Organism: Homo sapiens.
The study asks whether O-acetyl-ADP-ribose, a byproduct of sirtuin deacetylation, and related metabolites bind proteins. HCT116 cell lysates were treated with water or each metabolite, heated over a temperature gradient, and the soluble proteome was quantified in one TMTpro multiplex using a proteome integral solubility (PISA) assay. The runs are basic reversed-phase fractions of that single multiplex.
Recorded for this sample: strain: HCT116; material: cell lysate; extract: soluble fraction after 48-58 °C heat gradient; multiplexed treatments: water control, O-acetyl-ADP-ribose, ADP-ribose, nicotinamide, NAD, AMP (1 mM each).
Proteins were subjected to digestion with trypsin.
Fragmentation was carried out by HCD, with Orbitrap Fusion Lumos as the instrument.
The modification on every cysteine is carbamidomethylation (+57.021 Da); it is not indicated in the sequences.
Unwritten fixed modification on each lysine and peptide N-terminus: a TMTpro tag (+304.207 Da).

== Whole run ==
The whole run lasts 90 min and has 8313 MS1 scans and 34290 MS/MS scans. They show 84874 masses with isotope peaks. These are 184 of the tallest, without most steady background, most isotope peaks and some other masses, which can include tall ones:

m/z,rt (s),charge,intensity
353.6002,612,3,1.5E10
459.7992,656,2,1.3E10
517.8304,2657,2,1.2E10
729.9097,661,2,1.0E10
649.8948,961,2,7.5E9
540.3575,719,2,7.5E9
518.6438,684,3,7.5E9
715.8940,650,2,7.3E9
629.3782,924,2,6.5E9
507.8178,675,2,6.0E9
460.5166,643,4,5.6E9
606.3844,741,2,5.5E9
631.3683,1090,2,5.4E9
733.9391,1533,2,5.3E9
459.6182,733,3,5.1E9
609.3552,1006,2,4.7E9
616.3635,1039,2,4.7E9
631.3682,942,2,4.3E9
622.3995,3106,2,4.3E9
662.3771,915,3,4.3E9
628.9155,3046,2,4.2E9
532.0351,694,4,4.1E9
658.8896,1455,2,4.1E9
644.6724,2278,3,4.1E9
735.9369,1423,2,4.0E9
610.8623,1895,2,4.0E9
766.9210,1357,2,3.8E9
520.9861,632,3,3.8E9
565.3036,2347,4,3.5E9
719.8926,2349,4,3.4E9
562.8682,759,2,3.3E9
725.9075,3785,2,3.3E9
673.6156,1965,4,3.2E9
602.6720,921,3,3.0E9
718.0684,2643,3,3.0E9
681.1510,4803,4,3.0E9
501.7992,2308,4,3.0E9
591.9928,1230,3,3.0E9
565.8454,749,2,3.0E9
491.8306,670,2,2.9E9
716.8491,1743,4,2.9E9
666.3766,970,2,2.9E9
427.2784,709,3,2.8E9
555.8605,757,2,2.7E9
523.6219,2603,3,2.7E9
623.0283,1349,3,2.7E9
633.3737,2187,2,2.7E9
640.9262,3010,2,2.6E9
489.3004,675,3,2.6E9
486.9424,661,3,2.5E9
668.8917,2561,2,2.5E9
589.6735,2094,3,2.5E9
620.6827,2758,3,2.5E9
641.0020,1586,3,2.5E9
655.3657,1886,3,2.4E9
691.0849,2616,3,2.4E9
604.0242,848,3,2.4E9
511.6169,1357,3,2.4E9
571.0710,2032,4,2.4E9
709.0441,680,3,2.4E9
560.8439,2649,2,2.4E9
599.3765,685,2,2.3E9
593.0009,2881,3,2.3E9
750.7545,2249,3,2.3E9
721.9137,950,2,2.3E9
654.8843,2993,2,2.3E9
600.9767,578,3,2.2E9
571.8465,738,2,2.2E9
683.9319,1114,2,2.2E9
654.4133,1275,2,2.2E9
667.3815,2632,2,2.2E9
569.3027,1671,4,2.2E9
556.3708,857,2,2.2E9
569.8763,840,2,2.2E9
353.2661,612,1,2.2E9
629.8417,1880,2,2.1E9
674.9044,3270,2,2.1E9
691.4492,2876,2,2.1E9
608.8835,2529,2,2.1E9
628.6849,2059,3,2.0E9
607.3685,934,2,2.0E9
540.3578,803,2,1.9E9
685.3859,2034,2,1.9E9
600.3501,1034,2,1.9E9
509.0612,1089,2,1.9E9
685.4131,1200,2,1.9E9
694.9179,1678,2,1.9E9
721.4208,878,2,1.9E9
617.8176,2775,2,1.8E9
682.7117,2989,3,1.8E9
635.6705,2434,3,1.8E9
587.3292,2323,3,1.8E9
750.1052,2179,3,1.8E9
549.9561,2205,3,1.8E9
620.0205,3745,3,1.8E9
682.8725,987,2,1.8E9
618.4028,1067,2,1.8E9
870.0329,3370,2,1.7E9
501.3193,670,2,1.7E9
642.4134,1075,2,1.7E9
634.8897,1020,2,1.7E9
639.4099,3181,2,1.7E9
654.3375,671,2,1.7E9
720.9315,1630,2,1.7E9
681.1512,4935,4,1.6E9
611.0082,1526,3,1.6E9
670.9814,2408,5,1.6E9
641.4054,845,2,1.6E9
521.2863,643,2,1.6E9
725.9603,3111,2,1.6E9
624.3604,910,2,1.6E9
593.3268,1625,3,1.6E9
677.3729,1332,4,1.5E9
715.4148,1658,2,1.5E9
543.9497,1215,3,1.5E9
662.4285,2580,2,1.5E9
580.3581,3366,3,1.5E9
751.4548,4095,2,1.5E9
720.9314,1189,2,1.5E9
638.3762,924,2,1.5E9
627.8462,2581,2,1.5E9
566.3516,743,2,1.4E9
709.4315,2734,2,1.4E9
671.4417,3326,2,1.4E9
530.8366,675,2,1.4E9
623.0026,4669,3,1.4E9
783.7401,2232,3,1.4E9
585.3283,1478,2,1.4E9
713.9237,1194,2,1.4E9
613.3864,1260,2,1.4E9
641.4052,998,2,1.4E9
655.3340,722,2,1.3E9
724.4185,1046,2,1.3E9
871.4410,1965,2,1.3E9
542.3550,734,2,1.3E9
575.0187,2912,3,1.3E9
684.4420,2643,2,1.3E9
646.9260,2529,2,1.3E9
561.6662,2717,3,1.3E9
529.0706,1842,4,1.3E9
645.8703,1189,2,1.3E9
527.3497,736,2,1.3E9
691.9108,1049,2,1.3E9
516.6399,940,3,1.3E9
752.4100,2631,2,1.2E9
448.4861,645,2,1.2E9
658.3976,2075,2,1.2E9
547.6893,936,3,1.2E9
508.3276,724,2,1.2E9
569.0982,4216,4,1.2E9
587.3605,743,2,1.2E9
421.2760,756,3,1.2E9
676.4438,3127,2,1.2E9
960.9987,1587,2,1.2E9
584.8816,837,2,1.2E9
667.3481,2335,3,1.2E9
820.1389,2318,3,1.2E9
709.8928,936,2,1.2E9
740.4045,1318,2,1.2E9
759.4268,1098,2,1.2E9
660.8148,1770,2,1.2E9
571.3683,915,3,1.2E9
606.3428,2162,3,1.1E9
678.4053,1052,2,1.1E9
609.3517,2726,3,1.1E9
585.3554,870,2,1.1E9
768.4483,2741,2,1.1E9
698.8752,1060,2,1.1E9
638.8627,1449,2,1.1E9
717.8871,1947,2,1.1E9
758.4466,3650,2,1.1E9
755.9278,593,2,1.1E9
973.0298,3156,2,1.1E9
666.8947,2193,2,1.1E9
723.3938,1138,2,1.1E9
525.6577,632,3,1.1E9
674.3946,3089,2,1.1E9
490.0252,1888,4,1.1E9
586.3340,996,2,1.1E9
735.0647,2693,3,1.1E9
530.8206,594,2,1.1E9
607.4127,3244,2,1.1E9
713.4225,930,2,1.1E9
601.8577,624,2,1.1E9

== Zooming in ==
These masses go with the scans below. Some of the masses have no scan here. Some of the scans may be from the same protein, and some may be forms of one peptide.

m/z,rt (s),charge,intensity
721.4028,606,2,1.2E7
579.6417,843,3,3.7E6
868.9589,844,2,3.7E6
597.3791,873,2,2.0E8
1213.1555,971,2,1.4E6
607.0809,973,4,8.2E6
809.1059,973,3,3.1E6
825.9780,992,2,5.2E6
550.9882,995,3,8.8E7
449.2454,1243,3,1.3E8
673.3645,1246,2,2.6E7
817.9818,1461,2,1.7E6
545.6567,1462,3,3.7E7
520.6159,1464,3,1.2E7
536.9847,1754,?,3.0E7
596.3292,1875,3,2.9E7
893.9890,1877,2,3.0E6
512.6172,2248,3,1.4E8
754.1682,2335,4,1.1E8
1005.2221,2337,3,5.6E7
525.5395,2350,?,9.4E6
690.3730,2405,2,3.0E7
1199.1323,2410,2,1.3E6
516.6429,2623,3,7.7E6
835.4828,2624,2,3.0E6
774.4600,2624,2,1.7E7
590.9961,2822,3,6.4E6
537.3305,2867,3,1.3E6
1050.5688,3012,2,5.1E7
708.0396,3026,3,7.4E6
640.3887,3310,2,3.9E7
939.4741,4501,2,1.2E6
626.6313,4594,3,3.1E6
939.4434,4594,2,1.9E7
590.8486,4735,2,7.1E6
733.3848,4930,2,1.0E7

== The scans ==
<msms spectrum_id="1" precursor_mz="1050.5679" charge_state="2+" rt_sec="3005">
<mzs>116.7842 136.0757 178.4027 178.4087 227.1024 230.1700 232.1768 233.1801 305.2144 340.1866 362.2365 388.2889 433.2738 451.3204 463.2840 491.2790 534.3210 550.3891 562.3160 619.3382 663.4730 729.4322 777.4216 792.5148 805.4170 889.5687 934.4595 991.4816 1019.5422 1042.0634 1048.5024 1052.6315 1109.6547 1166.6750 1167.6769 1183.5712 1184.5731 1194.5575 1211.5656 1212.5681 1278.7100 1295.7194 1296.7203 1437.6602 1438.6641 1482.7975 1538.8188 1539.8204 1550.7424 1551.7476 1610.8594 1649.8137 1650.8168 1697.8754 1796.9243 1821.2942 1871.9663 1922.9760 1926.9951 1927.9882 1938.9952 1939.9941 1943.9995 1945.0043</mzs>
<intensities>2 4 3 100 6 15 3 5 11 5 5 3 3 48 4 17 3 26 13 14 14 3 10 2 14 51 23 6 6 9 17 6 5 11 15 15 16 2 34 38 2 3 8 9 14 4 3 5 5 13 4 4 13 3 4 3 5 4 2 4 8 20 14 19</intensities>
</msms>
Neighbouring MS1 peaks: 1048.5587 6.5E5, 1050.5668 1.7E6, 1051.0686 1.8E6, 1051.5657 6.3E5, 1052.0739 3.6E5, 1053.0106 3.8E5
Match: GEAGWEGGYPEIVK 0.99
Fragment ions: [(451.3204, "y1"), (550.3891, "y2"), (663.4730, "y3"), (792.5148, "y4"), (889.5687, "y5"), (1052.6315, "y6"), (1109.6547, "y7"), (1166.6750, "y8"), (1295.7194, "y9"), (1538.8188, "y11"), (362.2365, "b1"), (491.2790, "b2"), (562.3160, "b3"), (619.3382, "b4"), (805.4170, "b5"), (934.4595, "b6"), (991.4816, "b7"), (1048.5024, "b8"), (1211.5656, "b9"), (1437.6602, "b11"), (1550.7424, "b12"), (1649.8137, "b13"), (463.2840, "a2"), (534.3210, "a3"), (777.4216, "a5"), (1183.5712, "a9"), (1042.0634, "precursor-NH3^2"), (227.1024, "int(PE)"), (340.1866, "int(PEI)"), (136.0757, "immonium Y"), (305.2144, "whole tag"), (1167.6769, "y8 isotope"), (1184.5731, "a9 isotope"), (1212.5681, "b9 isotope"), (1438.6641, "b11 isotope")]

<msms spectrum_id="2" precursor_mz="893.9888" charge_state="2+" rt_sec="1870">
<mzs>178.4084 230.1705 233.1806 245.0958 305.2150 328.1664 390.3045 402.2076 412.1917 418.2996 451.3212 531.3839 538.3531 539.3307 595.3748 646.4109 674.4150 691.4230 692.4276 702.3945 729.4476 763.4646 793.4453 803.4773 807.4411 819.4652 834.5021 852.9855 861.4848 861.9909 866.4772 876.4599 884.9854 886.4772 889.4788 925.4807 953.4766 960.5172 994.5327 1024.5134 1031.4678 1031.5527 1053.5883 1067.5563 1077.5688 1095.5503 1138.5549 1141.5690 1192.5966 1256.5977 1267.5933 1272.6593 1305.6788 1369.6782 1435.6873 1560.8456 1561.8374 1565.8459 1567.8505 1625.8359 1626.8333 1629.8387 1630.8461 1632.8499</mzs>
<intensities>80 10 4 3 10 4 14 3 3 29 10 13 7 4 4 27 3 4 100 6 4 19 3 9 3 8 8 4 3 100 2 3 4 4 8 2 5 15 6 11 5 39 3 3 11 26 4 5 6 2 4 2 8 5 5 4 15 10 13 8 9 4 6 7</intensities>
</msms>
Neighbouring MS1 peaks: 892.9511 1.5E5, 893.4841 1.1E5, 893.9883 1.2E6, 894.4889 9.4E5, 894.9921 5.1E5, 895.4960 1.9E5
Match: ILDM[+15.9949]CAAPGSK 0.99
Fragment ions: [(451.3212, "y1"), (538.3531, "y2"), (595.3748, "y3"), (692.4276, "y4"), (763.4646, "y5"), (834.5021, "y6"), (994.5327, "y7"), (1141.5690, "y8"), (1256.5977, "y9"), (1369.6782, "y10"), (418.2996, "b1"), (531.3839, "b2"), (646.4109, "b3"), (793.4453, "b4"), (953.4766, "b5"), (1024.5134, "b6"), (1095.5503, "b7"), (1192.5966, "b8"), (674.4150, "y4-H2O"), (1077.5688, "y8-CH4SO"), (1305.6788, "y10-CH4SO"), (729.4476, "b4-CH4SO"), (889.4788, "b5-CH4SO"), (960.5172, "b6-CH4SO"), (1031.5527, "b7-CH4SO"), (1272.6593, "b10-CH4SO"), (390.3045, "a1"), (925.4807, "a5"), (1067.5563, "a7"), (861.9909, "precursor-CH4SO^2"), (884.9854, "precursor-H2O^2"), (305.2150, "whole tag")]

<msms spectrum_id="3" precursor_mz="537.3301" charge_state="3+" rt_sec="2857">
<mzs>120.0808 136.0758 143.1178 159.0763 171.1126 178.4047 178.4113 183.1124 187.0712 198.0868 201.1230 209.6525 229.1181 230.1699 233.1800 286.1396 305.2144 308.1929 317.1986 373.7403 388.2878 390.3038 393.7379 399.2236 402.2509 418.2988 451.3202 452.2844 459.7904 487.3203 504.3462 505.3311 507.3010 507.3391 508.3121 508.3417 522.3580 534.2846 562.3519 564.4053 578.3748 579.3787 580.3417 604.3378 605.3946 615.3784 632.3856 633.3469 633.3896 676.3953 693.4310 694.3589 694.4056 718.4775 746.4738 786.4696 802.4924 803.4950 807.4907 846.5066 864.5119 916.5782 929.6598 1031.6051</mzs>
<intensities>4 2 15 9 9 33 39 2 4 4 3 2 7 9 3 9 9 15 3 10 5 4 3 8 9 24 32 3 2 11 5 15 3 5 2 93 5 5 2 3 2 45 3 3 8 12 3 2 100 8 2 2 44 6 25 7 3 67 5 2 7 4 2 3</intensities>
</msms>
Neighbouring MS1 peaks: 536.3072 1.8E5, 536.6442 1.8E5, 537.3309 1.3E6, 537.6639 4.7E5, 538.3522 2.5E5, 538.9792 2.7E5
Match: LSQLGLDAGK 0.99
Fragment ions: [(451.3202, "y1"), (508.3417, "y2"), (579.3787, "y3"), (694.4056, "y4"), (807.4907, "y5"), (864.5119, "y6"), (418.2988, "b1"), (505.3311, "b2"), (633.3896, "b3"), (746.4738, "b4"), (803.4950, "b5"), (916.5782, "b6"), (1031.6051, "b7"), (562.3519, "y3-NH3"), (676.3953, "y4-H2O"), (846.5066, "y6-H2O"), (487.3203, "b2-H2O"), (615.3784, "b3-H2O"), (786.4696, "b5-NH3"), (390.3038, "a1"), (605.3946, "a3"), (718.4775, "a4"), (143.1178, "int(LG-CO)"), (159.0763, "int(DA-CO)"), (171.1126, "int(LG)"), (187.0712, "int(DA)"), (201.1230, "int(LD-CO)"), (229.1181, "int(LD)"), (286.1396, "int(GLD)"), (399.2236, "int(LGLD)"), (305.2144, "whole tag")]

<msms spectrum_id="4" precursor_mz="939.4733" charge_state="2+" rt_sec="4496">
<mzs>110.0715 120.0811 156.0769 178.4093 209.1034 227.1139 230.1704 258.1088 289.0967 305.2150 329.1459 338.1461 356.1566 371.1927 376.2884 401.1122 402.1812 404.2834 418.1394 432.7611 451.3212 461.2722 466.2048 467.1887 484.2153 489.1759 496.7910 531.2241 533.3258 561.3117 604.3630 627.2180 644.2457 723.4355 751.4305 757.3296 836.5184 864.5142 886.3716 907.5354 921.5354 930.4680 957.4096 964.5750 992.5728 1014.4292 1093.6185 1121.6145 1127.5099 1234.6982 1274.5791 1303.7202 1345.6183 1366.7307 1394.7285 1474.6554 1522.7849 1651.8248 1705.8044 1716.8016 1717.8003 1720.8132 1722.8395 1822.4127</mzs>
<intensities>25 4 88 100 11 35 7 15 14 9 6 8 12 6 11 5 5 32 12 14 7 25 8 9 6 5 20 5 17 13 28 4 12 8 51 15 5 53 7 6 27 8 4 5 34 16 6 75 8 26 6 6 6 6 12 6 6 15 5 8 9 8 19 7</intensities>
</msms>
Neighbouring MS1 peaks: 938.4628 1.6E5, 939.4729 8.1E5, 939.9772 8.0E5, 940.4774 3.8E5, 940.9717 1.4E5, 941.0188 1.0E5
Match: VEAFLGAELCQEAH 0.99
Fragment ions: [(156.0769, "y1"), (227.1139, "y2"), (356.1566, "y3"), (484.2153, "y4"), (644.2457, "y5"), (757.3296, "y6"), (886.3716, "y7"), (957.4096, "y8"), (1014.4292, "y9"), (1127.5099, "y10"), (1274.5791, "y11"), (1345.6183, "y12"), (1474.6554, "y13"), (404.2834, "b1"), (533.3258, "b2"), (604.3630, "b3"), (751.4305, "b4"), (864.5142, "b5"), (921.5354, "b6"), (992.5728, "b7"), (1121.6145, "b8"), (1234.6982, "b9"), (1394.7285, "b10"), (1522.7849, "b11"), (1651.8248, "b12"), (209.1034, "y2-H2O"), (338.1461, "y3-H2O"), (466.2048, "y4-H2O"), (467.1887, "y4-NH3"), (627.2180, "y5-NH3"), (376.2884, "a1"), (723.4355, "a4"), (836.5184, "a5"), (964.5750, "a7"), (1093.6185, "a8"), (1366.7307, "a10"), (930.4680, "precursor-H2O^2"), (258.1088, "int(QE)"), (289.0967, "int(CQ)"), (329.1459, "int(QEA)"), (371.1927, "int(LGAE)"), (402.1812, "int(LCQ)"), (418.1394, "int(CQE)"), (489.1759, "int(CQEA)"), (531.2241, "int(ELCQ)"), (110.0715, "immonium H"), (120.0811, "immonium F"), (305.2150, "whole tag")]

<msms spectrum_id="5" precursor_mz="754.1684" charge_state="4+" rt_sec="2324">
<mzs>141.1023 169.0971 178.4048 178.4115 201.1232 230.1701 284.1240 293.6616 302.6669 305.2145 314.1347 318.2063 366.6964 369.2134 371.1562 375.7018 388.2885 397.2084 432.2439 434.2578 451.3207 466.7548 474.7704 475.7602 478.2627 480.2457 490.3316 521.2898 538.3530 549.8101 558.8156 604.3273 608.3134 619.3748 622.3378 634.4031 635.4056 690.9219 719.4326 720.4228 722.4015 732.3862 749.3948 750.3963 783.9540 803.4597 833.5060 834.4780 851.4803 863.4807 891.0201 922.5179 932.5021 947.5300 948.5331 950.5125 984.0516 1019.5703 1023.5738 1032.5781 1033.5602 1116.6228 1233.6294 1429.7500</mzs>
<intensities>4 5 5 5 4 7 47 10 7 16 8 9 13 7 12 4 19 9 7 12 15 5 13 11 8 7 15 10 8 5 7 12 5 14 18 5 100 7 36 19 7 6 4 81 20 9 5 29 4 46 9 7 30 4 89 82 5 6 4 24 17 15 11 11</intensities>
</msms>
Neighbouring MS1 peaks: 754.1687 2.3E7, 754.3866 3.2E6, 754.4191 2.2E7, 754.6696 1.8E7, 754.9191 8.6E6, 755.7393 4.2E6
Match: ESTQLSPADLTEGKPTDPSK 0.99
Fragment ions: [(451.3207, "y1"), (538.3530, "y2"), (635.4056, "y3"), (318.2063, "y3^2"), (851.4803, "y5"), (948.5331, "y6"), (474.7704, "y6^2"), (690.9219, "y7^2"), (719.4326, "y8^2"), (783.9540, "y9^2"), (834.4780, "y10^2"), (891.0201, "y11^2"), (984.0516, "y13^2"), (1032.5781, "y14^2"), (434.2578, "b1"), (521.2898, "b2"), (622.3378, "b3"), (750.3963, "b4"), (863.4807, "b5"), (950.5125, "b6"), (1233.6294, "b9"), (1033.5602, "b14^2"), (1023.5738, "y14-H2O^2"), (604.3273, "b3-H2O"), (732.3862, "b4-H2O"), (932.5021, "b6-H2O"), (1429.7500, "b11-H2O"), (722.4015, "a4"), (922.5179, "a6"), (141.1023, "int(PA-CO)"), (169.0971, "int(PA)"), (201.1232, "int(LS)"), (284.1240, "int(PAD)"), (314.1347, "int(PTD)"), (369.2134, "int(LSPA)"), (371.1562, "int(SPAD)"), (397.2084, "int(PADL)"), (490.3316, "int(GK)"), (619.3748, "int(EGK)"), (720.4228, "int(TEGK)"), (305.2145, "whole tag")]

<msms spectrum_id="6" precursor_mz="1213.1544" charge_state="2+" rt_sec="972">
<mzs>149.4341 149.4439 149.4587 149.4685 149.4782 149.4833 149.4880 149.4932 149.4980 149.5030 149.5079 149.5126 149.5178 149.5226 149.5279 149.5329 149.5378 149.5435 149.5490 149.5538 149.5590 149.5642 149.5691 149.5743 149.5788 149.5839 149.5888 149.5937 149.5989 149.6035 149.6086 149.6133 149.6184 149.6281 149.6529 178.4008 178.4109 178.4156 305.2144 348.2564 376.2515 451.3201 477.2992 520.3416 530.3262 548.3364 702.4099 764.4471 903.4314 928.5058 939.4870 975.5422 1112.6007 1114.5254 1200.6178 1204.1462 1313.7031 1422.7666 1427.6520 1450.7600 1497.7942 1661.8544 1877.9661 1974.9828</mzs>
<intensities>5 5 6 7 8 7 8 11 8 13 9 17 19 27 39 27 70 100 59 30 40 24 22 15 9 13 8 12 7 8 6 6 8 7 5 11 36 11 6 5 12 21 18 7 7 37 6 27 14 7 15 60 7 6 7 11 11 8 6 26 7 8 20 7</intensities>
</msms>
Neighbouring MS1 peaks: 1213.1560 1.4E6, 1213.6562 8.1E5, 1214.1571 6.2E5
Match: ATAPGPEGGGTLHPNPTDK 0.99
Fragment ions: [(451.3201, "y1"), (764.4471, "y4"), (975.5422, "y6"), (1112.6007, "y7"), (1497.7942, "y12"), (1877.9661, "y16"), (939.4870, "y16^2"), (376.2515, "b1"), (477.2992, "b2"), (548.3364, "b3"), (702.4099, "b5"), (928.5058, "b7"), (1200.6178, "b11"), (1313.7031, "b12"), (1450.7600, "b13"), (1661.8544, "b15"), (1974.9828, "b18"), (1422.7666, "y11-H2O"), (530.3262, "b3-H2O"), (348.2564, "a1"), (520.3416, "a3"), (1204.1462, "precursor-H2O^2"), (305.2144, "whole tag")]

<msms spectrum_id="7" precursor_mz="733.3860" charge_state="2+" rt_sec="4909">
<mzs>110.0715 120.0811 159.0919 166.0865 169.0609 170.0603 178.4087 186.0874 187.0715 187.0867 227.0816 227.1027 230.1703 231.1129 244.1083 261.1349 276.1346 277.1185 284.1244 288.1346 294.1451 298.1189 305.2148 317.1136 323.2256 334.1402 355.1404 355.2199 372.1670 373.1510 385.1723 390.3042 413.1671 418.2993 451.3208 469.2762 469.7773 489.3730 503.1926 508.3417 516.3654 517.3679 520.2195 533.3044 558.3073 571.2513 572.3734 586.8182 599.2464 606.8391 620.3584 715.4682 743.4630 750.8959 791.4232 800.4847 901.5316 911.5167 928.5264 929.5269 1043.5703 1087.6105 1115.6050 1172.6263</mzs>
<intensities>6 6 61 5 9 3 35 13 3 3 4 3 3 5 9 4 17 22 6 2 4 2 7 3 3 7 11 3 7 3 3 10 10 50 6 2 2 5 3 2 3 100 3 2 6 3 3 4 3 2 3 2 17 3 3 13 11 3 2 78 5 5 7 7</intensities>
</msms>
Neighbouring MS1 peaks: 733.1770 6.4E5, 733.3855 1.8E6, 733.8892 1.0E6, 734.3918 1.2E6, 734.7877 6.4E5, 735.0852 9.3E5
Match: IVPEGEWGQF 0.99
Fragment ions: [(166.0865, "y1"), (294.1451, "y2"), (418.2993, "b1"), (517.3679, "b2"), (743.4630, "b4"), (800.4847, "b5"), (929.5269, "b6"), (1115.6050, "b7"), (1172.6263, "b8"), (276.1346, "y2-H2O"), (277.1185, "y2-NH3"), (334.1402, "y3-NH3"), (520.2195, "y4-NH3"), (911.5167, "b6-H2O"), (390.3042, "a1"), (489.3730, "a2"), (715.4682, "a4"), (901.5316, "a6"), (1087.6105, "a7"), (169.0609, "int(EG-H2O)"), (186.0874, "int(GQ)"), (187.0715, "int(EG)"), (227.1027, "int(PE)"), (244.1083, "int(WG)"), (284.1244, "int(PEG)"), (355.1404, "int(GEW-H2O)"), (372.1670, "int(WGQ)"), (373.1510, "int(GEW)"), (413.1671, "int(PEGE)"), (599.2464, "int(PEGEW)"), (120.0811, "immonium F"), (159.0919, "immonium W"), (305.2148, "whole tag")]

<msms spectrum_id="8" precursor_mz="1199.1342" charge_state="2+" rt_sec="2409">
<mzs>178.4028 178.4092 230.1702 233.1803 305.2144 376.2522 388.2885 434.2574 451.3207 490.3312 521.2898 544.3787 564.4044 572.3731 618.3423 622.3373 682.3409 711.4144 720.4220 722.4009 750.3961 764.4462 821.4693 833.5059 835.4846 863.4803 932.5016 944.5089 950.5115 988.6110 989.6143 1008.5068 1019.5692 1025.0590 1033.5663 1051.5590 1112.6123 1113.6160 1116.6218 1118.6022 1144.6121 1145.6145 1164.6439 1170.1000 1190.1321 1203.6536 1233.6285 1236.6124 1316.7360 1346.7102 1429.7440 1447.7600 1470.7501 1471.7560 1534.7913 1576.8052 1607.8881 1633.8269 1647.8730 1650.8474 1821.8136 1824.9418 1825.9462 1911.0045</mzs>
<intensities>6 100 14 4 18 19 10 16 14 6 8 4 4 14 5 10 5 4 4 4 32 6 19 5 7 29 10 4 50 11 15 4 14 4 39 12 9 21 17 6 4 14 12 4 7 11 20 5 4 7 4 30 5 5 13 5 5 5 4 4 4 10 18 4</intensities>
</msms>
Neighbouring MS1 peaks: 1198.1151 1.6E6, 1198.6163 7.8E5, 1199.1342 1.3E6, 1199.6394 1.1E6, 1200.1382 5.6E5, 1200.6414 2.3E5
Compared with scan 5, this peptide measures about 616.39 Da lighter. Shared peaks include that scan's b1, b2, b3, b4, b5, b6, b9 and b14^2.
Match: ESTQLSPADLTEGKPTD 0.99
Fragment ions: [(764.4462, "y4"), (821.4693, "y5"), (1051.5590, "y7"), (1164.6439, "y8"), (1534.7913, "y12"), (1647.8730, "y13"), (434.2574, "b1"), (521.2898, "b2"), (622.3373, "b3"), (750.3961, "b4"), (863.4803, "b5"), (950.5115, "b6"), (1118.6022, "b8"), (1233.6285, "b9"), (1346.7102, "b10"), (1447.7600, "b11"), (1576.8052, "b12"), (1633.8269, "b13"), (1033.5663, "b14^2"), (932.5016, "b6-H2O"), (1429.7440, "b11-H2O"), (1025.0590, "b14-NH3^2"), (722.4009, "a4"), (835.4846, "a5"), (1190.1321, "precursor-H2O^2"), (490.3312, "int(GK)"), (720.4220, "int(TEGK)"), (305.2144, "whole tag")]

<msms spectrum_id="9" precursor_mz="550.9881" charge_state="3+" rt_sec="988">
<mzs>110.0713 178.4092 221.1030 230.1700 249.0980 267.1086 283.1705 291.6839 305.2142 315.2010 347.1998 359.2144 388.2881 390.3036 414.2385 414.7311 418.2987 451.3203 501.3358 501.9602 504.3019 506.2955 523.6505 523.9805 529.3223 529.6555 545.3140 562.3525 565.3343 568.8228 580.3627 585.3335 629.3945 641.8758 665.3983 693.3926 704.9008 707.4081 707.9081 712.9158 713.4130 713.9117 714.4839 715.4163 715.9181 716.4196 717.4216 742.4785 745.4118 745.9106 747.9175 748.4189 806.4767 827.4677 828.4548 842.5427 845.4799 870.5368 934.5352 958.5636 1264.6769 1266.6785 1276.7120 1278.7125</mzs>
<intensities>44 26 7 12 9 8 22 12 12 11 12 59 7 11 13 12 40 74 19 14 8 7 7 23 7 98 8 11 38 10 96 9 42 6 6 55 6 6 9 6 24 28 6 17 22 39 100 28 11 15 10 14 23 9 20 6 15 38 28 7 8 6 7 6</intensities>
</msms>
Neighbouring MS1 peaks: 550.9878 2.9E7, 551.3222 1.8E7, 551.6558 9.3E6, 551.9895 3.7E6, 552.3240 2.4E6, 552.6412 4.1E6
Match: LM[+15.9949]QLQHEK 0.99
Fragment ions: [(451.3203, "y1"), (580.3627, "y2"), (717.4216, "y3"), (359.2144, "y3^2"), (845.4799, "y4"), (958.5636, "y5"), (418.2987, "b1"), (565.3343, "b2"), (693.3926, "b3"), (806.4767, "b4"), (934.5352, "b5"), (562.3525, "y2-H2O"), (827.4677, "y4-H2O"), (828.4548, "y4-NH3"), (414.2385, "y4-H2O^2"), (414.7311, "y4-NH3^2"), (501.3358, "b2-CH4SO"), (629.3945, "b3-CH4SO"), (742.4785, "b4-CH4SO"), (870.5368, "b5-CH4SO"), (390.3036, "a1"), (665.3983, "a3"), (529.6555, "precursor-CH4SO^3"), (545.3140, "precursor-NH3^3"), (249.0980, "int(HE-H2O)"), (267.1086, "int(HE)"), (110.0713, "immonium H"), (305.2142, "whole tag")]

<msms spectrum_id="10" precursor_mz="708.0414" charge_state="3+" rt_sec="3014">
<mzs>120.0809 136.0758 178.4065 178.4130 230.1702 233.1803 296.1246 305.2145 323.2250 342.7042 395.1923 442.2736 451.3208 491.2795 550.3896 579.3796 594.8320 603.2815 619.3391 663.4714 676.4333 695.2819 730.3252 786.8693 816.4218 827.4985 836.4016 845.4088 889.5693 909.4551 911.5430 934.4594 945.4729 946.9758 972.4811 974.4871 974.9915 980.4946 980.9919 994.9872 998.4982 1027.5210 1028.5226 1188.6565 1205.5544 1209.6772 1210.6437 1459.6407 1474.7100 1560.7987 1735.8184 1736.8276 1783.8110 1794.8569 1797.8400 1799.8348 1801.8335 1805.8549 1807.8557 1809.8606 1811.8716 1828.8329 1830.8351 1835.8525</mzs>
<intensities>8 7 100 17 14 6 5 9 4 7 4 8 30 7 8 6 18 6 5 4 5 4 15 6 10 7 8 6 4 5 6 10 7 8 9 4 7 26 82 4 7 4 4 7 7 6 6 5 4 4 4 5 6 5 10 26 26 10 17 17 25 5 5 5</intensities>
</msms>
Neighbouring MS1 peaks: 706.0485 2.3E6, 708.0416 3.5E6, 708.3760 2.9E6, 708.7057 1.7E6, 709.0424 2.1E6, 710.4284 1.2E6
Match: unknown

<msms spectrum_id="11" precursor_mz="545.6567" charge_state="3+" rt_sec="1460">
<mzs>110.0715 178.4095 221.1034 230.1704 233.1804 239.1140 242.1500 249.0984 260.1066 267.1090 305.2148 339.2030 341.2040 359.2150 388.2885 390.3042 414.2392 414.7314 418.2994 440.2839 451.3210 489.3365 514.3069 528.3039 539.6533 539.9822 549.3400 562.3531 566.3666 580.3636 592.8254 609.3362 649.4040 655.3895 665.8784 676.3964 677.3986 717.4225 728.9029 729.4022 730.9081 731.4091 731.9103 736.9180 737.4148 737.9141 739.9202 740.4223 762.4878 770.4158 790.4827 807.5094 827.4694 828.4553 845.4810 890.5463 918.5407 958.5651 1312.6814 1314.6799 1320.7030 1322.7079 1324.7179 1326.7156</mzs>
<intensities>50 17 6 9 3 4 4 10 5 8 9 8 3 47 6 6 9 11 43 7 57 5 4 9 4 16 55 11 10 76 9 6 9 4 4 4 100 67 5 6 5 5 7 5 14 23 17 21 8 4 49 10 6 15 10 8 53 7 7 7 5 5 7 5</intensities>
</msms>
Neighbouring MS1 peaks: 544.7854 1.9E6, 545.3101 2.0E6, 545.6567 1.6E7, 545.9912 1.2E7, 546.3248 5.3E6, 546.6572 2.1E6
Compared with scan 9, this peptide measures about 15.99 Da lighter. Shared peaks include scan 9's b1, y1, y2, y3, y3^2, y4 and y5. Shifted by that mass: scan 9's b2 to 549.3400, b3 to 677.3986, b4 to 790.4827, b5 to 918.5407.
Match: LMQLQHEK 0.99
Fragment ions: [(451.3210, "y1"), (580.3636, "y2"), (717.4225, "y3"), (359.2150, "y3^2"), (845.4810, "y4"), (958.5651, "y5"), (609.3362, "y7^2"), (418.2994, "b1"), (549.3400, "b2"), (677.3986, "b3"), (790.4827, "b4"), (918.5407, "b5"), (528.3039, "b6^2"), (592.8254, "b7^2"), (562.3531, "y2-H2O"), (827.4694, "y4-H2O"), (828.4553, "y4-NH3"), (414.2392, "y4-H2O^2"), (414.7314, "y4-NH3^2"), (390.3042, "a1"), (649.4040, "a3"), (762.4878, "a4"), (890.5463, "a5"), (539.6533, "precursor-H2O^3"), (539.9822, "precursor-NH3^3"), (239.1140, "int(HE-CO)"), (242.1500, "int(QL)"), (249.0984, "int(HE-H2O)"), (260.1066, "int(MQ)"), (267.1090, "int(HE)"), (110.0715, "immonium H"), (305.2148, "whole tag")]

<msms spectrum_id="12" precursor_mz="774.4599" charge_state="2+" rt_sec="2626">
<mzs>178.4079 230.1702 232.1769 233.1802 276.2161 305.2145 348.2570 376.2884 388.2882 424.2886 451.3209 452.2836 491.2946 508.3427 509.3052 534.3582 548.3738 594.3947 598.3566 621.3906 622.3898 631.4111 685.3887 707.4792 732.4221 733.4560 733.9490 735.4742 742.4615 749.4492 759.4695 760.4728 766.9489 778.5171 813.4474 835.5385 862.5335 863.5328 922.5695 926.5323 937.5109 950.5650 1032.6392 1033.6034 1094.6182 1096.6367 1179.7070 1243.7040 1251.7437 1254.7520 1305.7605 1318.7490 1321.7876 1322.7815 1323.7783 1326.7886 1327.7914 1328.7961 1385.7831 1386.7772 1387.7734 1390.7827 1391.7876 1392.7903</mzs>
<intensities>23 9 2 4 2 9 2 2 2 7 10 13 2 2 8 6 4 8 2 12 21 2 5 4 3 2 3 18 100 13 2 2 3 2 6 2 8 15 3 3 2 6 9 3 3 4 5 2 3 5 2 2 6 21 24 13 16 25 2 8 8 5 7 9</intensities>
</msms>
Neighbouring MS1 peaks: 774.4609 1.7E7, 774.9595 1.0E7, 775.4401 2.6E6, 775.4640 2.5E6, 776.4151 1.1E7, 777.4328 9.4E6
Match: FGLIQSM[+15.9949]K 0.99
Fragment ions: [(451.3209, "y1"), (598.3566, "y2"), (685.3887, "y3"), (813.4474, "y4"), (926.5323, "y5"), (1096.6367, "y7"), (452.2836, "b1"), (509.3052, "b2"), (622.3898, "b3"), (735.4742, "b4"), (863.5328, "b5"), (950.5650, "b6"), (534.3582, "y2-CH4SO"), (621.3906, "y3-CH4SO"), (749.4492, "y4-CH4SO"), (862.5335, "y5-CH4SO"), (1032.6392, "y7-CH4SO"), (491.2946, "b2-H2O"), (1033.6034, "b7-CH4SO"), (424.2886, "a1"), (594.3947, "a3"), (707.4792, "a4"), (835.5385, "a5"), (922.5695, "a6"), (742.4615, "precursor-CH4SO^2"), (305.2145, "whole tag")]

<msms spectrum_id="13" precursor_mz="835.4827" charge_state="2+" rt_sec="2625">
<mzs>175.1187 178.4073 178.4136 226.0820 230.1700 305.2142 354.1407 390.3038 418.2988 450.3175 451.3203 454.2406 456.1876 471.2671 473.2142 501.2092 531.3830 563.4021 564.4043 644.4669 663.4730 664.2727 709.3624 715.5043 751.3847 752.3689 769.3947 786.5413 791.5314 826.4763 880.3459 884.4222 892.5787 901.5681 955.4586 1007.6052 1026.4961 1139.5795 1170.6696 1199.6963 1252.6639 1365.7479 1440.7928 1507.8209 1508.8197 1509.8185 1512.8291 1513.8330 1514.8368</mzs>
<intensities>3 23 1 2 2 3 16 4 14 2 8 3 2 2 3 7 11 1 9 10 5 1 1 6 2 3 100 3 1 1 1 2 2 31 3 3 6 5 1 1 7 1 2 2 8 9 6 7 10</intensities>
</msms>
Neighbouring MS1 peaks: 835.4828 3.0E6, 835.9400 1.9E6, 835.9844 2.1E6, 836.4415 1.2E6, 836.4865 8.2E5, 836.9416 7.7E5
Match: LLLAADPGGSPAQR 0.99
Fragment ions: [(175.1187, "y1"), (471.2671, "y4"), (769.3947, "y8"), (884.4222, "y9"), (955.4586, "y10"), (1026.4961, "y11"), (1139.5795, "y12"), (1252.6639, "y13"), (418.2988, "b1"), (531.3830, "b2"), (644.4669, "b3"), (715.5043, "b4"), (786.5413, "b5"), (901.5681, "b6"), (1199.6963, "b10"), (454.2406, "y4-NH3"), (751.3847, "y8-H2O"), (752.3689, "y8-NH3"), (390.3038, "a1"), (826.4763, "precursor-H2O^2"), (305.2142, "whole tag")]

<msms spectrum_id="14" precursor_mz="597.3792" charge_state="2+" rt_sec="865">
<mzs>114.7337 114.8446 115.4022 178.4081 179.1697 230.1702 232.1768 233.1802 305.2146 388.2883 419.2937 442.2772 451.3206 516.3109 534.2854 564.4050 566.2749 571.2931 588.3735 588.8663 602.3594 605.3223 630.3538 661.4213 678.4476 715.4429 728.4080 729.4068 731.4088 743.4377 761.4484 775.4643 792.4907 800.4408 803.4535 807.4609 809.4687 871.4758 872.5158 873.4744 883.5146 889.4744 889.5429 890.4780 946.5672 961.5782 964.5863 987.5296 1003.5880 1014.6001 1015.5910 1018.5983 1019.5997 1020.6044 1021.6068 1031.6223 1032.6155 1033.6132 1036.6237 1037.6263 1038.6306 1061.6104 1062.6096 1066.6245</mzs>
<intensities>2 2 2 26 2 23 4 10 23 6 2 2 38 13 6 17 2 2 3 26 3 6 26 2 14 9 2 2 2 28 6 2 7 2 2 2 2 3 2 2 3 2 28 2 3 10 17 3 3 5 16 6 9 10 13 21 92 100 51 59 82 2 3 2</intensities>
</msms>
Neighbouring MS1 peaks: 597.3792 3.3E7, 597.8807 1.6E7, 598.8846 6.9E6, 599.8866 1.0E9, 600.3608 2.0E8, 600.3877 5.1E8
Match: GGPGGLK 0.65
Fragment ions: [(451.3206, "y1"), (564.4050, "y2"), (678.4476, "y4"), (516.3109, "b3"), (630.3538, "b5"), (743.4377, "b6"), (661.4213, "y4-NH3"), (602.3594, "a5"), (715.4429, "a6"), (588.3735, "precursor-H2O^2"), (588.8663, "precursor-NH3^2"), (305.2146, "whole tag")]

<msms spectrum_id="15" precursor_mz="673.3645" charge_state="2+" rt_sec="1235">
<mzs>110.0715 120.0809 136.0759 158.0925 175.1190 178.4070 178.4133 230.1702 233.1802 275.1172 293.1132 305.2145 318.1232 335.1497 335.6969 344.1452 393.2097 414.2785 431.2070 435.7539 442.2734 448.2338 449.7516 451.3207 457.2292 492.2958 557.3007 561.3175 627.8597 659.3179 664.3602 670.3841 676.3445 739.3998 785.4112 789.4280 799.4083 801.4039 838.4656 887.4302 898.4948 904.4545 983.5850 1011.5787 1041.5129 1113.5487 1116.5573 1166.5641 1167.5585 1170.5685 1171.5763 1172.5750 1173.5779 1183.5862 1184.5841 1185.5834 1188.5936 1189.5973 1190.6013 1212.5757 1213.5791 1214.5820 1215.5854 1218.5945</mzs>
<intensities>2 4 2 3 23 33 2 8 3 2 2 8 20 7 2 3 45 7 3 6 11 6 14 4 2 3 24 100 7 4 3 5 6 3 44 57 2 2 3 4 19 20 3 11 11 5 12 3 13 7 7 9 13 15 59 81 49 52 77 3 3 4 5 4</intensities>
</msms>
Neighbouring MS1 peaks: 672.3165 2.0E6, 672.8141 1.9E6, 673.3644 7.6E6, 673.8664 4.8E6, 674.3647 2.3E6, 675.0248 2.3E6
Match: HDLDLICR 0.99
Fragment ions: [(175.1190, "y1"), (335.1497, "y2"), (448.2338, "y3"), (561.3175, "y4"), (676.3445, "y5"), (789.4280, "y6"), (904.4545, "y7"), (442.2734, "b1"), (557.3007, "b2"), (670.3841, "b3"), (785.4112, "b4"), (393.2097, "b4^2"), (898.4948, "b5"), (449.7516, "b5^2"), (1011.5787, "b6"), (158.0925, "y1-NH3"), (318.1232, "y2-NH3"), (431.2070, "y3-NH3"), (659.3179, "y5-NH3"), (887.4302, "y7-NH3"), (414.2785, "a1"), (983.5850, "a6"), (664.3602, "precursor-H2O^2"), (344.1452, "int(DLD)"), (457.2292, "int(DLDL)"), (110.0715, "immonium H"), (305.2145, "whole tag")]

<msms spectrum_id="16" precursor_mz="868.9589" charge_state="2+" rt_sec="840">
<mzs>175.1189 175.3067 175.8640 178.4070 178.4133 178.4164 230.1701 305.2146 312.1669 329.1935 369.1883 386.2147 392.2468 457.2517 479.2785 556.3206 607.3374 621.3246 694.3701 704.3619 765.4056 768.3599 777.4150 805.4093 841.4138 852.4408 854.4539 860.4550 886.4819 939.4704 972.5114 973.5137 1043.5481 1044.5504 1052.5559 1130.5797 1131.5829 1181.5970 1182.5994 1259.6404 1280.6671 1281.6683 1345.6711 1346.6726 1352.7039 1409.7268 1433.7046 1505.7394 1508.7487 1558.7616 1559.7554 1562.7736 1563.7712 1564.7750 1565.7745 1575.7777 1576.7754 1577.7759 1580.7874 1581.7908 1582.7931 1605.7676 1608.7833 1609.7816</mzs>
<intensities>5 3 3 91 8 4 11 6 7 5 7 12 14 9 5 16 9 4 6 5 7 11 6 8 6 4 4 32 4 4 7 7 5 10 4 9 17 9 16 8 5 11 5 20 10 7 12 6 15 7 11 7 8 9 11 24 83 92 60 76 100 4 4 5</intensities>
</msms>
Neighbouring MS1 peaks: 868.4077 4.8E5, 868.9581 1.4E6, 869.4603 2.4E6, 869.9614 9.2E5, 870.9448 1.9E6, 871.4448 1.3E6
Match: SSQSASSLEVAGPGR 0.99
Fragment ions: [(175.1189, "y1"), (329.1935, "y3"), (386.2147, "y4"), (457.2517, "y5"), (556.3206, "y6"), (972.5114, "y10"), (1043.5481, "y11"), (1130.5797, "y12"), (1345.6711, "y14"), (392.2468, "b1"), (479.2785, "b2"), (607.3374, "b3"), (694.3701, "b4"), (765.4056, "b5"), (852.4408, "b6"), (939.4704, "b7"), (1052.5559, "b8"), (1181.5970, "b9"), (1280.6671, "b10"), (312.1669, "y3-NH3"), (369.1883, "y4-NH3"), (305.2146, "whole tag"), (973.5137, "y10 isotope")]

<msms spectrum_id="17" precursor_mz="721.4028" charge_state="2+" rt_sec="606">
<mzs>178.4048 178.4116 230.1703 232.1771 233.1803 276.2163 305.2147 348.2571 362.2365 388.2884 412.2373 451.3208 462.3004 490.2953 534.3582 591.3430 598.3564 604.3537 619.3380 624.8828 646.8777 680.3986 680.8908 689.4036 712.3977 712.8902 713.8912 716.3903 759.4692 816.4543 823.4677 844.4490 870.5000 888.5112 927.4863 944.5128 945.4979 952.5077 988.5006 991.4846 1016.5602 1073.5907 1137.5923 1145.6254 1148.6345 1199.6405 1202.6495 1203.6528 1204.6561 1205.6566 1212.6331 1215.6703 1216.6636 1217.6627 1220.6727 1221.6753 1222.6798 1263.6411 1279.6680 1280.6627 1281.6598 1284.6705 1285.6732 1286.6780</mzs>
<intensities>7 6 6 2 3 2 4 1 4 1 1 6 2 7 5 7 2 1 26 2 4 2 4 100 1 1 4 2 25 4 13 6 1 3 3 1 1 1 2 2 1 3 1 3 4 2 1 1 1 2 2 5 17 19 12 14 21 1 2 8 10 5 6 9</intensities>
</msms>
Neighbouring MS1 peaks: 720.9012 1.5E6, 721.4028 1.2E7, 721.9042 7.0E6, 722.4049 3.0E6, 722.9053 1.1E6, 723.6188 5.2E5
Match: GQEPQM[+15.9949]K 0.99
Fragment ions: [(451.3208, "y1"), (598.3564, "y2"), (823.4677, "y4"), (412.2373, "y4^2"), (952.5077, "y5"), (362.2365, "b1"), (490.2953, "b2"), (619.3380, "b3"), (716.3903, "b4"), (844.4490, "b5"), (991.4846, "b6"), (534.3582, "y2-CH4SO"), (759.4692, "y4-CH4SO"), (888.5112, "y5-CH4SO"), (927.4863, "b6-CH4SO"), (462.3004, "a2"), (591.3430, "a3"), (816.4543, "a5"), (689.4036, "precursor-CH4SO^2"), (712.3977, "precursor-H2O^2"), (712.8902, "precursor-NH3^2"), (305.2147, "whole tag")]

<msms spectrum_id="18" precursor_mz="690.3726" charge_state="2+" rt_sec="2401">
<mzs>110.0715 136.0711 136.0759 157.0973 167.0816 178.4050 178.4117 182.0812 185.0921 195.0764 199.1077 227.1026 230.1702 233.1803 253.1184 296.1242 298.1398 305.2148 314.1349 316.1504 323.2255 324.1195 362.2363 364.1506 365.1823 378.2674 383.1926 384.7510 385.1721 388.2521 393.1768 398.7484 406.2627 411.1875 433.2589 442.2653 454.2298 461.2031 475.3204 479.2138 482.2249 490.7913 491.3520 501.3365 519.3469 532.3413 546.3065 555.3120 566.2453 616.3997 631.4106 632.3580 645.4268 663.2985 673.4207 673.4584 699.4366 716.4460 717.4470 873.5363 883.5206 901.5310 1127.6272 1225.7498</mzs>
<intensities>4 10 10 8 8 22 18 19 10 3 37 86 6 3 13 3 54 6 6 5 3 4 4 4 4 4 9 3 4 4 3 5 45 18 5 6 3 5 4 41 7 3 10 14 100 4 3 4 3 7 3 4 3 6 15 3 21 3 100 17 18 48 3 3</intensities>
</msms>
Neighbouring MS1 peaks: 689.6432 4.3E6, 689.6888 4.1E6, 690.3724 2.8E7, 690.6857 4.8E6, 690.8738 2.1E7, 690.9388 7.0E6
Match: TLPTPSPEAY 0.99
Fragment ions: [(182.0812, "y1"), (253.1184, "y2"), (479.2138, "y4"), (566.2453, "y5"), (663.2985, "y6"), (406.2627, "b1"), (519.3469, "b2"), (616.3997, "b3"), (717.4470, "b4"), (901.5310, "b6"), (1127.6272, "b8"), (364.1506, "y3-H2O"), (461.2031, "y4-H2O"), (501.3365, "b2-H2O"), (699.4366, "b4-H2O"), (883.5206, "b6-H2O"), (378.2674, "a1"), (491.3520, "a2"), (873.5363, "a6"), (157.0973, "int(PS-CO)"), (167.0816, "int(PS-H2O)"), (185.0921, "int(PS)"), (199.1077, "int(PT)"), (227.1026, "int(PE)"), (296.1242, "int(SPE-H2O)"), (298.1398, "int(PEA)"), (314.1349, "int(SPE)"), (383.1926, "int(PTPS)"), (385.1721, "int(SPEA)"), (411.1875, "int(PSPE)"), (482.2249, "int(PSPEA)"), (136.0759, "immonium Y"), (305.2148, "whole tag")]

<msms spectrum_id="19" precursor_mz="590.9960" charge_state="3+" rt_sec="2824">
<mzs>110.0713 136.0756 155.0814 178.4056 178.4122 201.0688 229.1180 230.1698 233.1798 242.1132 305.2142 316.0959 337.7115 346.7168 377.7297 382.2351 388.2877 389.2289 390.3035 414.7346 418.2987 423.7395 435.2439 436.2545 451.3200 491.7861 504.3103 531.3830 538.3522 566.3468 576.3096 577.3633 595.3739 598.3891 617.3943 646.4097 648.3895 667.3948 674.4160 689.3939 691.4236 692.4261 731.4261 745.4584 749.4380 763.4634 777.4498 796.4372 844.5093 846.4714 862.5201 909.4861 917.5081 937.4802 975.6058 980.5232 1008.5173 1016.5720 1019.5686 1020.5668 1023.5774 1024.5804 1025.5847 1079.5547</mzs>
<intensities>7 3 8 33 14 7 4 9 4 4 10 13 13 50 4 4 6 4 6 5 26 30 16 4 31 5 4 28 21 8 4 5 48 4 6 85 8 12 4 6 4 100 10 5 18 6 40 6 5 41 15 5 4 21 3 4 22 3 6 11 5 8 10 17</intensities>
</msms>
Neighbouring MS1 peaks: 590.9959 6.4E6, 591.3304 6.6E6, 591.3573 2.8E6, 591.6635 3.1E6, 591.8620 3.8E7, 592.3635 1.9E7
Relative to scan 2, the neutral mass is about 16.00 Da lighter. The peaks in common include scan 2's b1, b2, b3, y1, y2, y3, y4 and y5. Moved by the same mass: that scan's b4 to 777.4498, b5 to 937.4802, b6 to 1008.5173, b7 to 1079.5547.
Match: ILDMCAAPGSK 0.99
Fragment ions: [(451.3200, "y1"), (538.3522, "y2"), (595.3739, "y3"), (692.4261, "y4"), (346.7168, "y4^2"), (763.4634, "y5"), (382.2351, "y5^2"), (418.2987, "b1"), (531.3830, "b2"), (646.4097, "b3"), (777.4498, "b4"), (937.4802, "b5"), (1008.5173, "b6"), (1079.5547, "b7"), (577.3633, "y3-H2O"), (674.4160, "y4-H2O"), (337.7115, "y4-H2O^2"), (745.4584, "y5-H2O"), (390.3035, "a1"), (909.4861, "a5"), (980.5232, "a6"), (155.0814, "int(PG)"), (229.1180, "int(LD)"), (242.1132, "int(PGS)"), (305.2142, "whole tag")]

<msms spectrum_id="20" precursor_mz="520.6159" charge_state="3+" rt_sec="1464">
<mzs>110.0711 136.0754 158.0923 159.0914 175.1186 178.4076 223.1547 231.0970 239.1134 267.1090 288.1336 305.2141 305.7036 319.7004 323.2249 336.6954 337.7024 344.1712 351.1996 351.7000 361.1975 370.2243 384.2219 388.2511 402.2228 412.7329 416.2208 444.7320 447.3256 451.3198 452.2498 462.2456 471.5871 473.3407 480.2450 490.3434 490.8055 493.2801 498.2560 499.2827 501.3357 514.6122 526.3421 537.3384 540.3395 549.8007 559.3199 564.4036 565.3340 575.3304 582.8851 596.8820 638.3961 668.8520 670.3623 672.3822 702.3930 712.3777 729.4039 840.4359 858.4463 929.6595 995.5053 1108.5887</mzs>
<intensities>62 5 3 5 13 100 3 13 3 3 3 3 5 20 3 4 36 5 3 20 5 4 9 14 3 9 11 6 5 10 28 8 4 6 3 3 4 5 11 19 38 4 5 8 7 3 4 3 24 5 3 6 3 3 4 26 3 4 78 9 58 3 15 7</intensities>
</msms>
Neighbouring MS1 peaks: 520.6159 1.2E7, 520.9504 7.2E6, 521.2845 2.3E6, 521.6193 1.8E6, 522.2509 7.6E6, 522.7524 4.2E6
Match: M[+15.9949]IHEGPLTWR 0.99
Fragment ions: [(175.1186, "y1"), (361.1975, "y2"), (462.2456, "y3"), (575.3304, "y4"), (672.3822, "y5"), (336.6954, "y5^2"), (729.4039, "y6"), (858.4463, "y7"), (995.5053, "y8"), (498.2560, "y8^2"), (1108.5887, "y9"), (452.2498, "b1"), (565.3340, "b2"), (702.3930, "b3"), (351.7000, "b3^2"), (416.2208, "b4^2"), (444.7320, "b5^2"), (549.8007, "b7^2"), (158.0923, "y1-NH3"), (344.1712, "y2-NH3"), (712.3777, "y6-NH3"), (840.4359, "y7-H2O"), (501.3357, "b2-CH4SO"), (638.3961, "b3-CH4SO"), (537.3384, "a2"), (499.2827, "precursor-CH4SO^3"), (514.6122, "precursor-H2O^3"), (239.1134, "int(HE-CO)"), (267.1090, "int(HE)"), (288.1336, "int(TW)"), (110.0711, "immonium H"), (159.0914, "immonium W"), (305.2141, "whole tag")]

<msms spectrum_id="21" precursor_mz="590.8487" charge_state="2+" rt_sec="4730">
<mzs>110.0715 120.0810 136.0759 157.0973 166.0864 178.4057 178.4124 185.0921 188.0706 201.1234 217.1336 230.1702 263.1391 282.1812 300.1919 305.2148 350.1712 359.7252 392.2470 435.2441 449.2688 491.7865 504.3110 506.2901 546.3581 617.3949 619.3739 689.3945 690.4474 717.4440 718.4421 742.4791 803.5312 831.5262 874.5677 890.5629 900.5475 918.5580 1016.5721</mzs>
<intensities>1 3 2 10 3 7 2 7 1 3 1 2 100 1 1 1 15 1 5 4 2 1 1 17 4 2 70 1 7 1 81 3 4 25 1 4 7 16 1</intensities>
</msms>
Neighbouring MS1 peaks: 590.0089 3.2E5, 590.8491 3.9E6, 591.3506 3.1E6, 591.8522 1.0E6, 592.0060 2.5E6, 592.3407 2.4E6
Match: SGGIVISPF 0.99
Fragment ions: [(166.0864, "y1"), (263.1391, "y2"), (350.1712, "y3"), (392.2470, "b1"), (449.2688, "b2"), (506.2901, "b3"), (619.3739, "b4"), (718.4421, "b5"), (831.5262, "b6"), (918.5580, "b7"), (900.5475, "b7-H2O"), (690.4474, "a5"), (803.5312, "a6"), (890.5629, "a7"), (157.0973, "int(SP-CO)"), (185.0921, "int(SP)"), (201.1234, "int(IS)"), (282.1812, "int(VIS-H2O)"), (300.1919, "int(VIS)"), (120.0810, "immonium F"), (305.2148, "whole tag")]

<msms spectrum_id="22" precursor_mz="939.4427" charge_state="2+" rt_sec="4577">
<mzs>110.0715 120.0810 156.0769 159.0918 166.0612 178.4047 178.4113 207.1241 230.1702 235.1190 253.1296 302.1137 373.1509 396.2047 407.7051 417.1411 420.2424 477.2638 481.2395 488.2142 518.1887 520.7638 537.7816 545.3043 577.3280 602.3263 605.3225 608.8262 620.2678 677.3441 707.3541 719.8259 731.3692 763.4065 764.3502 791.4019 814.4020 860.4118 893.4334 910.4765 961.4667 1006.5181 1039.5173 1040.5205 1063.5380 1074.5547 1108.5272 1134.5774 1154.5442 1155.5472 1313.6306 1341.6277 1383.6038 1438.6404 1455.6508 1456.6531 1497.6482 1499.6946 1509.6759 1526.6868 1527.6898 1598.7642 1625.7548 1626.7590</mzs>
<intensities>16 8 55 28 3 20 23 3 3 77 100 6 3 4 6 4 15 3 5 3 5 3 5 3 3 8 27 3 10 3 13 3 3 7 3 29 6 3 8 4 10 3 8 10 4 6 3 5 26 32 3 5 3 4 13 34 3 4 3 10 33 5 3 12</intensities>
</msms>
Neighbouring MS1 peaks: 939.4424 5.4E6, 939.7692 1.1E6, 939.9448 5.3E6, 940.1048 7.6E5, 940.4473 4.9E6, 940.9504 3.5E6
Match: DGQWFTDWDAVPH 0.99
Fragment ions: [(156.0769, "y1"), (253.1296, "y2"), (420.2424, "b1"), (477.2638, "b2"), (605.3225, "b3"), (791.4019, "b4"), (1039.5173, "b6"), (1154.5442, "b7"), (1455.6508, "b9"), (1526.6868, "b10"), (1625.7548, "b11"), (235.1190, "y2-H2O"), (1383.6038, "y11-H2O"), (577.3280, "a3"), (763.4065, "a4"), (302.1137, "int(DW)"), (373.1509, "int(WDA)"), (417.1411, "int(DWD)"), (518.1887, "int(TDWD)"), (110.0715, "immonium H"), (120.0810, "immonium F"), (159.0918, "immonium W"), (1040.5205, "b6 isotope"), (1155.5472, "b7 isotope")]

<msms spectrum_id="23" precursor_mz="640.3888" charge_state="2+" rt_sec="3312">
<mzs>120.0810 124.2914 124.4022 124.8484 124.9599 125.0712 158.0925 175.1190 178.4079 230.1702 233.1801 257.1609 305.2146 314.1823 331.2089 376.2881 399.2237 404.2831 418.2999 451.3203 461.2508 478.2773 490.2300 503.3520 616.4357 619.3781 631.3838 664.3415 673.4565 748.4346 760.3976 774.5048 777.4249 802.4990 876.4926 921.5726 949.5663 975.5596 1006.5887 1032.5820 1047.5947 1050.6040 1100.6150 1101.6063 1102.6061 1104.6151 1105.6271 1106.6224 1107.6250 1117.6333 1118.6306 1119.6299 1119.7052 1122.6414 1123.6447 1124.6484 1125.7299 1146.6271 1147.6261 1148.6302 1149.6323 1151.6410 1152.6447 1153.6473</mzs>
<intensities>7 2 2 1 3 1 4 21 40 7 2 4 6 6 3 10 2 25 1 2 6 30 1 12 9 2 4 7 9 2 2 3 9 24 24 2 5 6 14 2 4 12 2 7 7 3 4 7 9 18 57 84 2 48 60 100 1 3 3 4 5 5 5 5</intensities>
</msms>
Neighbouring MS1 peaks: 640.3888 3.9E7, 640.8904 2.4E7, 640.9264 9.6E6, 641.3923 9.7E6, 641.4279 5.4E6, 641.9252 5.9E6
Match: VVLGEFGVR 0.99
Fragment ions: [(175.1190, "y1"), (331.2089, "y3"), (478.2773, "y4"), (664.3415, "y6"), (777.4249, "y7"), (876.4926, "y8"), (404.2831, "b1"), (503.3520, "b2"), (616.4357, "b3"), (673.4565, "b4"), (802.4990, "b5"), (949.5663, "b6"), (1006.5887, "b7"), (158.0925, "y1-NH3"), (257.1609, "y2-NH3"), (314.1823, "y3-NH3"), (461.2508, "y4-NH3"), (760.3976, "y7-NH3"), (376.2881, "a1"), (774.5048, "a5"), (921.5726, "a6"), (631.3838, "precursor-H2O^2"), (399.2237, "int(VLGE)"), (120.0810, "immonium F"), (305.2146, "whole tag")]

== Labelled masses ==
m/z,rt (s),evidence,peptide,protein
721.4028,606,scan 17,GQEPQM[+15.9949]K,BTF3
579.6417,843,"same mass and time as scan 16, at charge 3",SSQSASSLEVAGPGR,BCAR1
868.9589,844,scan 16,SSQSASSLEVAGPGR,BCAR1
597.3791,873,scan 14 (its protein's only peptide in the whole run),GGPGGLK (uncertain),"SPATA8, if the peptide is right (rests on one peptide)"
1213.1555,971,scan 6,ATAPGPEGGGTLHPNPTDK,BCAR1
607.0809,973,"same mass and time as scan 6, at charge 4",ATAPGPEGGGTLHPNPTDK,BCAR1
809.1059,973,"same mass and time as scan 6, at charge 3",ATAPGPEGGGTLHPNPTDK,BCAR1
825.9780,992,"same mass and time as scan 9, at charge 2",LM[+15.9949]QLQHEK,CCDC6
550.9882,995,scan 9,LM[+15.9949]QLQHEK,CCDC6
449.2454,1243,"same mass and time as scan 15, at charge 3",HDLDLICR,PPP1CA (or a close relative)
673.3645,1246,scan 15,HDLDLICR,PPP1CA (or a close relative)
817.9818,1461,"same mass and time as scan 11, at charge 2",LMQLQHEK,CCDC6
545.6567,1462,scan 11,LMQLQHEK,CCDC6
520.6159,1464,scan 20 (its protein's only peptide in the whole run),M[+15.9949]IHEGPLTWR,ARHGEF11 (rests on one peptide)
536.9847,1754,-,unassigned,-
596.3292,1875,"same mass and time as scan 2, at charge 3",ILDM[+15.9949]CAAPGSK,NSUN2
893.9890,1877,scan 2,ILDM[+15.9949]CAAPGSK,NSUN2
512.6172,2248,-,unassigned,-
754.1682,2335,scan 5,ESTQLSPADLTEGKPTDPSK,NSUN2
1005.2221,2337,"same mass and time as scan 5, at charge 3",ESTQLSPADLTEGKPTDPSK,NSUN2
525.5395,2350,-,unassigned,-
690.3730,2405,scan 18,TLPTPSPEAY,GSTT2B (or a close relative)
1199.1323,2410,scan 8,ESTQLSPADLTEGKPTD,NSUN2
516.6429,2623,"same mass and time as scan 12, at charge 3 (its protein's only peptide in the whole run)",FGLIQSM[+15.9949]K,IST1 (rests on one peptide)
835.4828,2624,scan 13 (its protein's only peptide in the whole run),LLLAADPGGSPAQR,ATAT1 (rests on one peptide)
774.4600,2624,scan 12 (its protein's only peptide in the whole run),FGLIQSM[+15.9949]K,IST1 (rests on one peptide)
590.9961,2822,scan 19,ILDMCAAPGSK,NSUN2
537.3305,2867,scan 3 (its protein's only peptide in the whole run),LSQLGLDAGK,TAB1 (rests on one peptide)
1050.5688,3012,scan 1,GEAGWEGGYPEIVK,NSUN2
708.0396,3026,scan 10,unassigned,-
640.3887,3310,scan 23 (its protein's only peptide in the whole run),VVLGEFGVR,POLR1C (rests on one peptide)
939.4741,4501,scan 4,VEAFLGAELCQEAH,GSTT2B (or a close relative)
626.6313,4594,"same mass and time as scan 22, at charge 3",DGQWFTDWDAVPH,NSUN2
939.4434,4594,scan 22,DGQWFTDWDAVPH,NSUN2
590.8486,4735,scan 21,SGGIVISPF,CCDC6
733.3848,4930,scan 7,IVPEGEWGQF,NSUN2

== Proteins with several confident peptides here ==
- Scans 1, 2, 5, 7, 8, 19 and 22: 6 peptides of RNA cytosine C(5)-methyltransferase NSUN2 (NSUN2, Q08J23). These scans cover residues 30-43, 57-66, 180-190, 370-382 and 451-470 of its 767 residues.
- Scans 4 and 18: 2 peptides of Glutathione S-transferase theta-2B (GSTT2B, P0CG30). These scans cover residues 197-210 and 224-233 of its 244 residues. Each could also come from a close relative.
- Scans 6 and 16: 2 peptides of Breast cancer anti-estrogen resistance protein 1 (BCAR1, P56945). These scans cover residues 437-451 and 610-628 of its 870 residues.
- Scans 9, 11 and 21: 2 peptides of Coiled-coil domain-containing protein 6 (CCDC6, Q16204). These scans cover residues 46-54 and 149-156 of its 474 residues.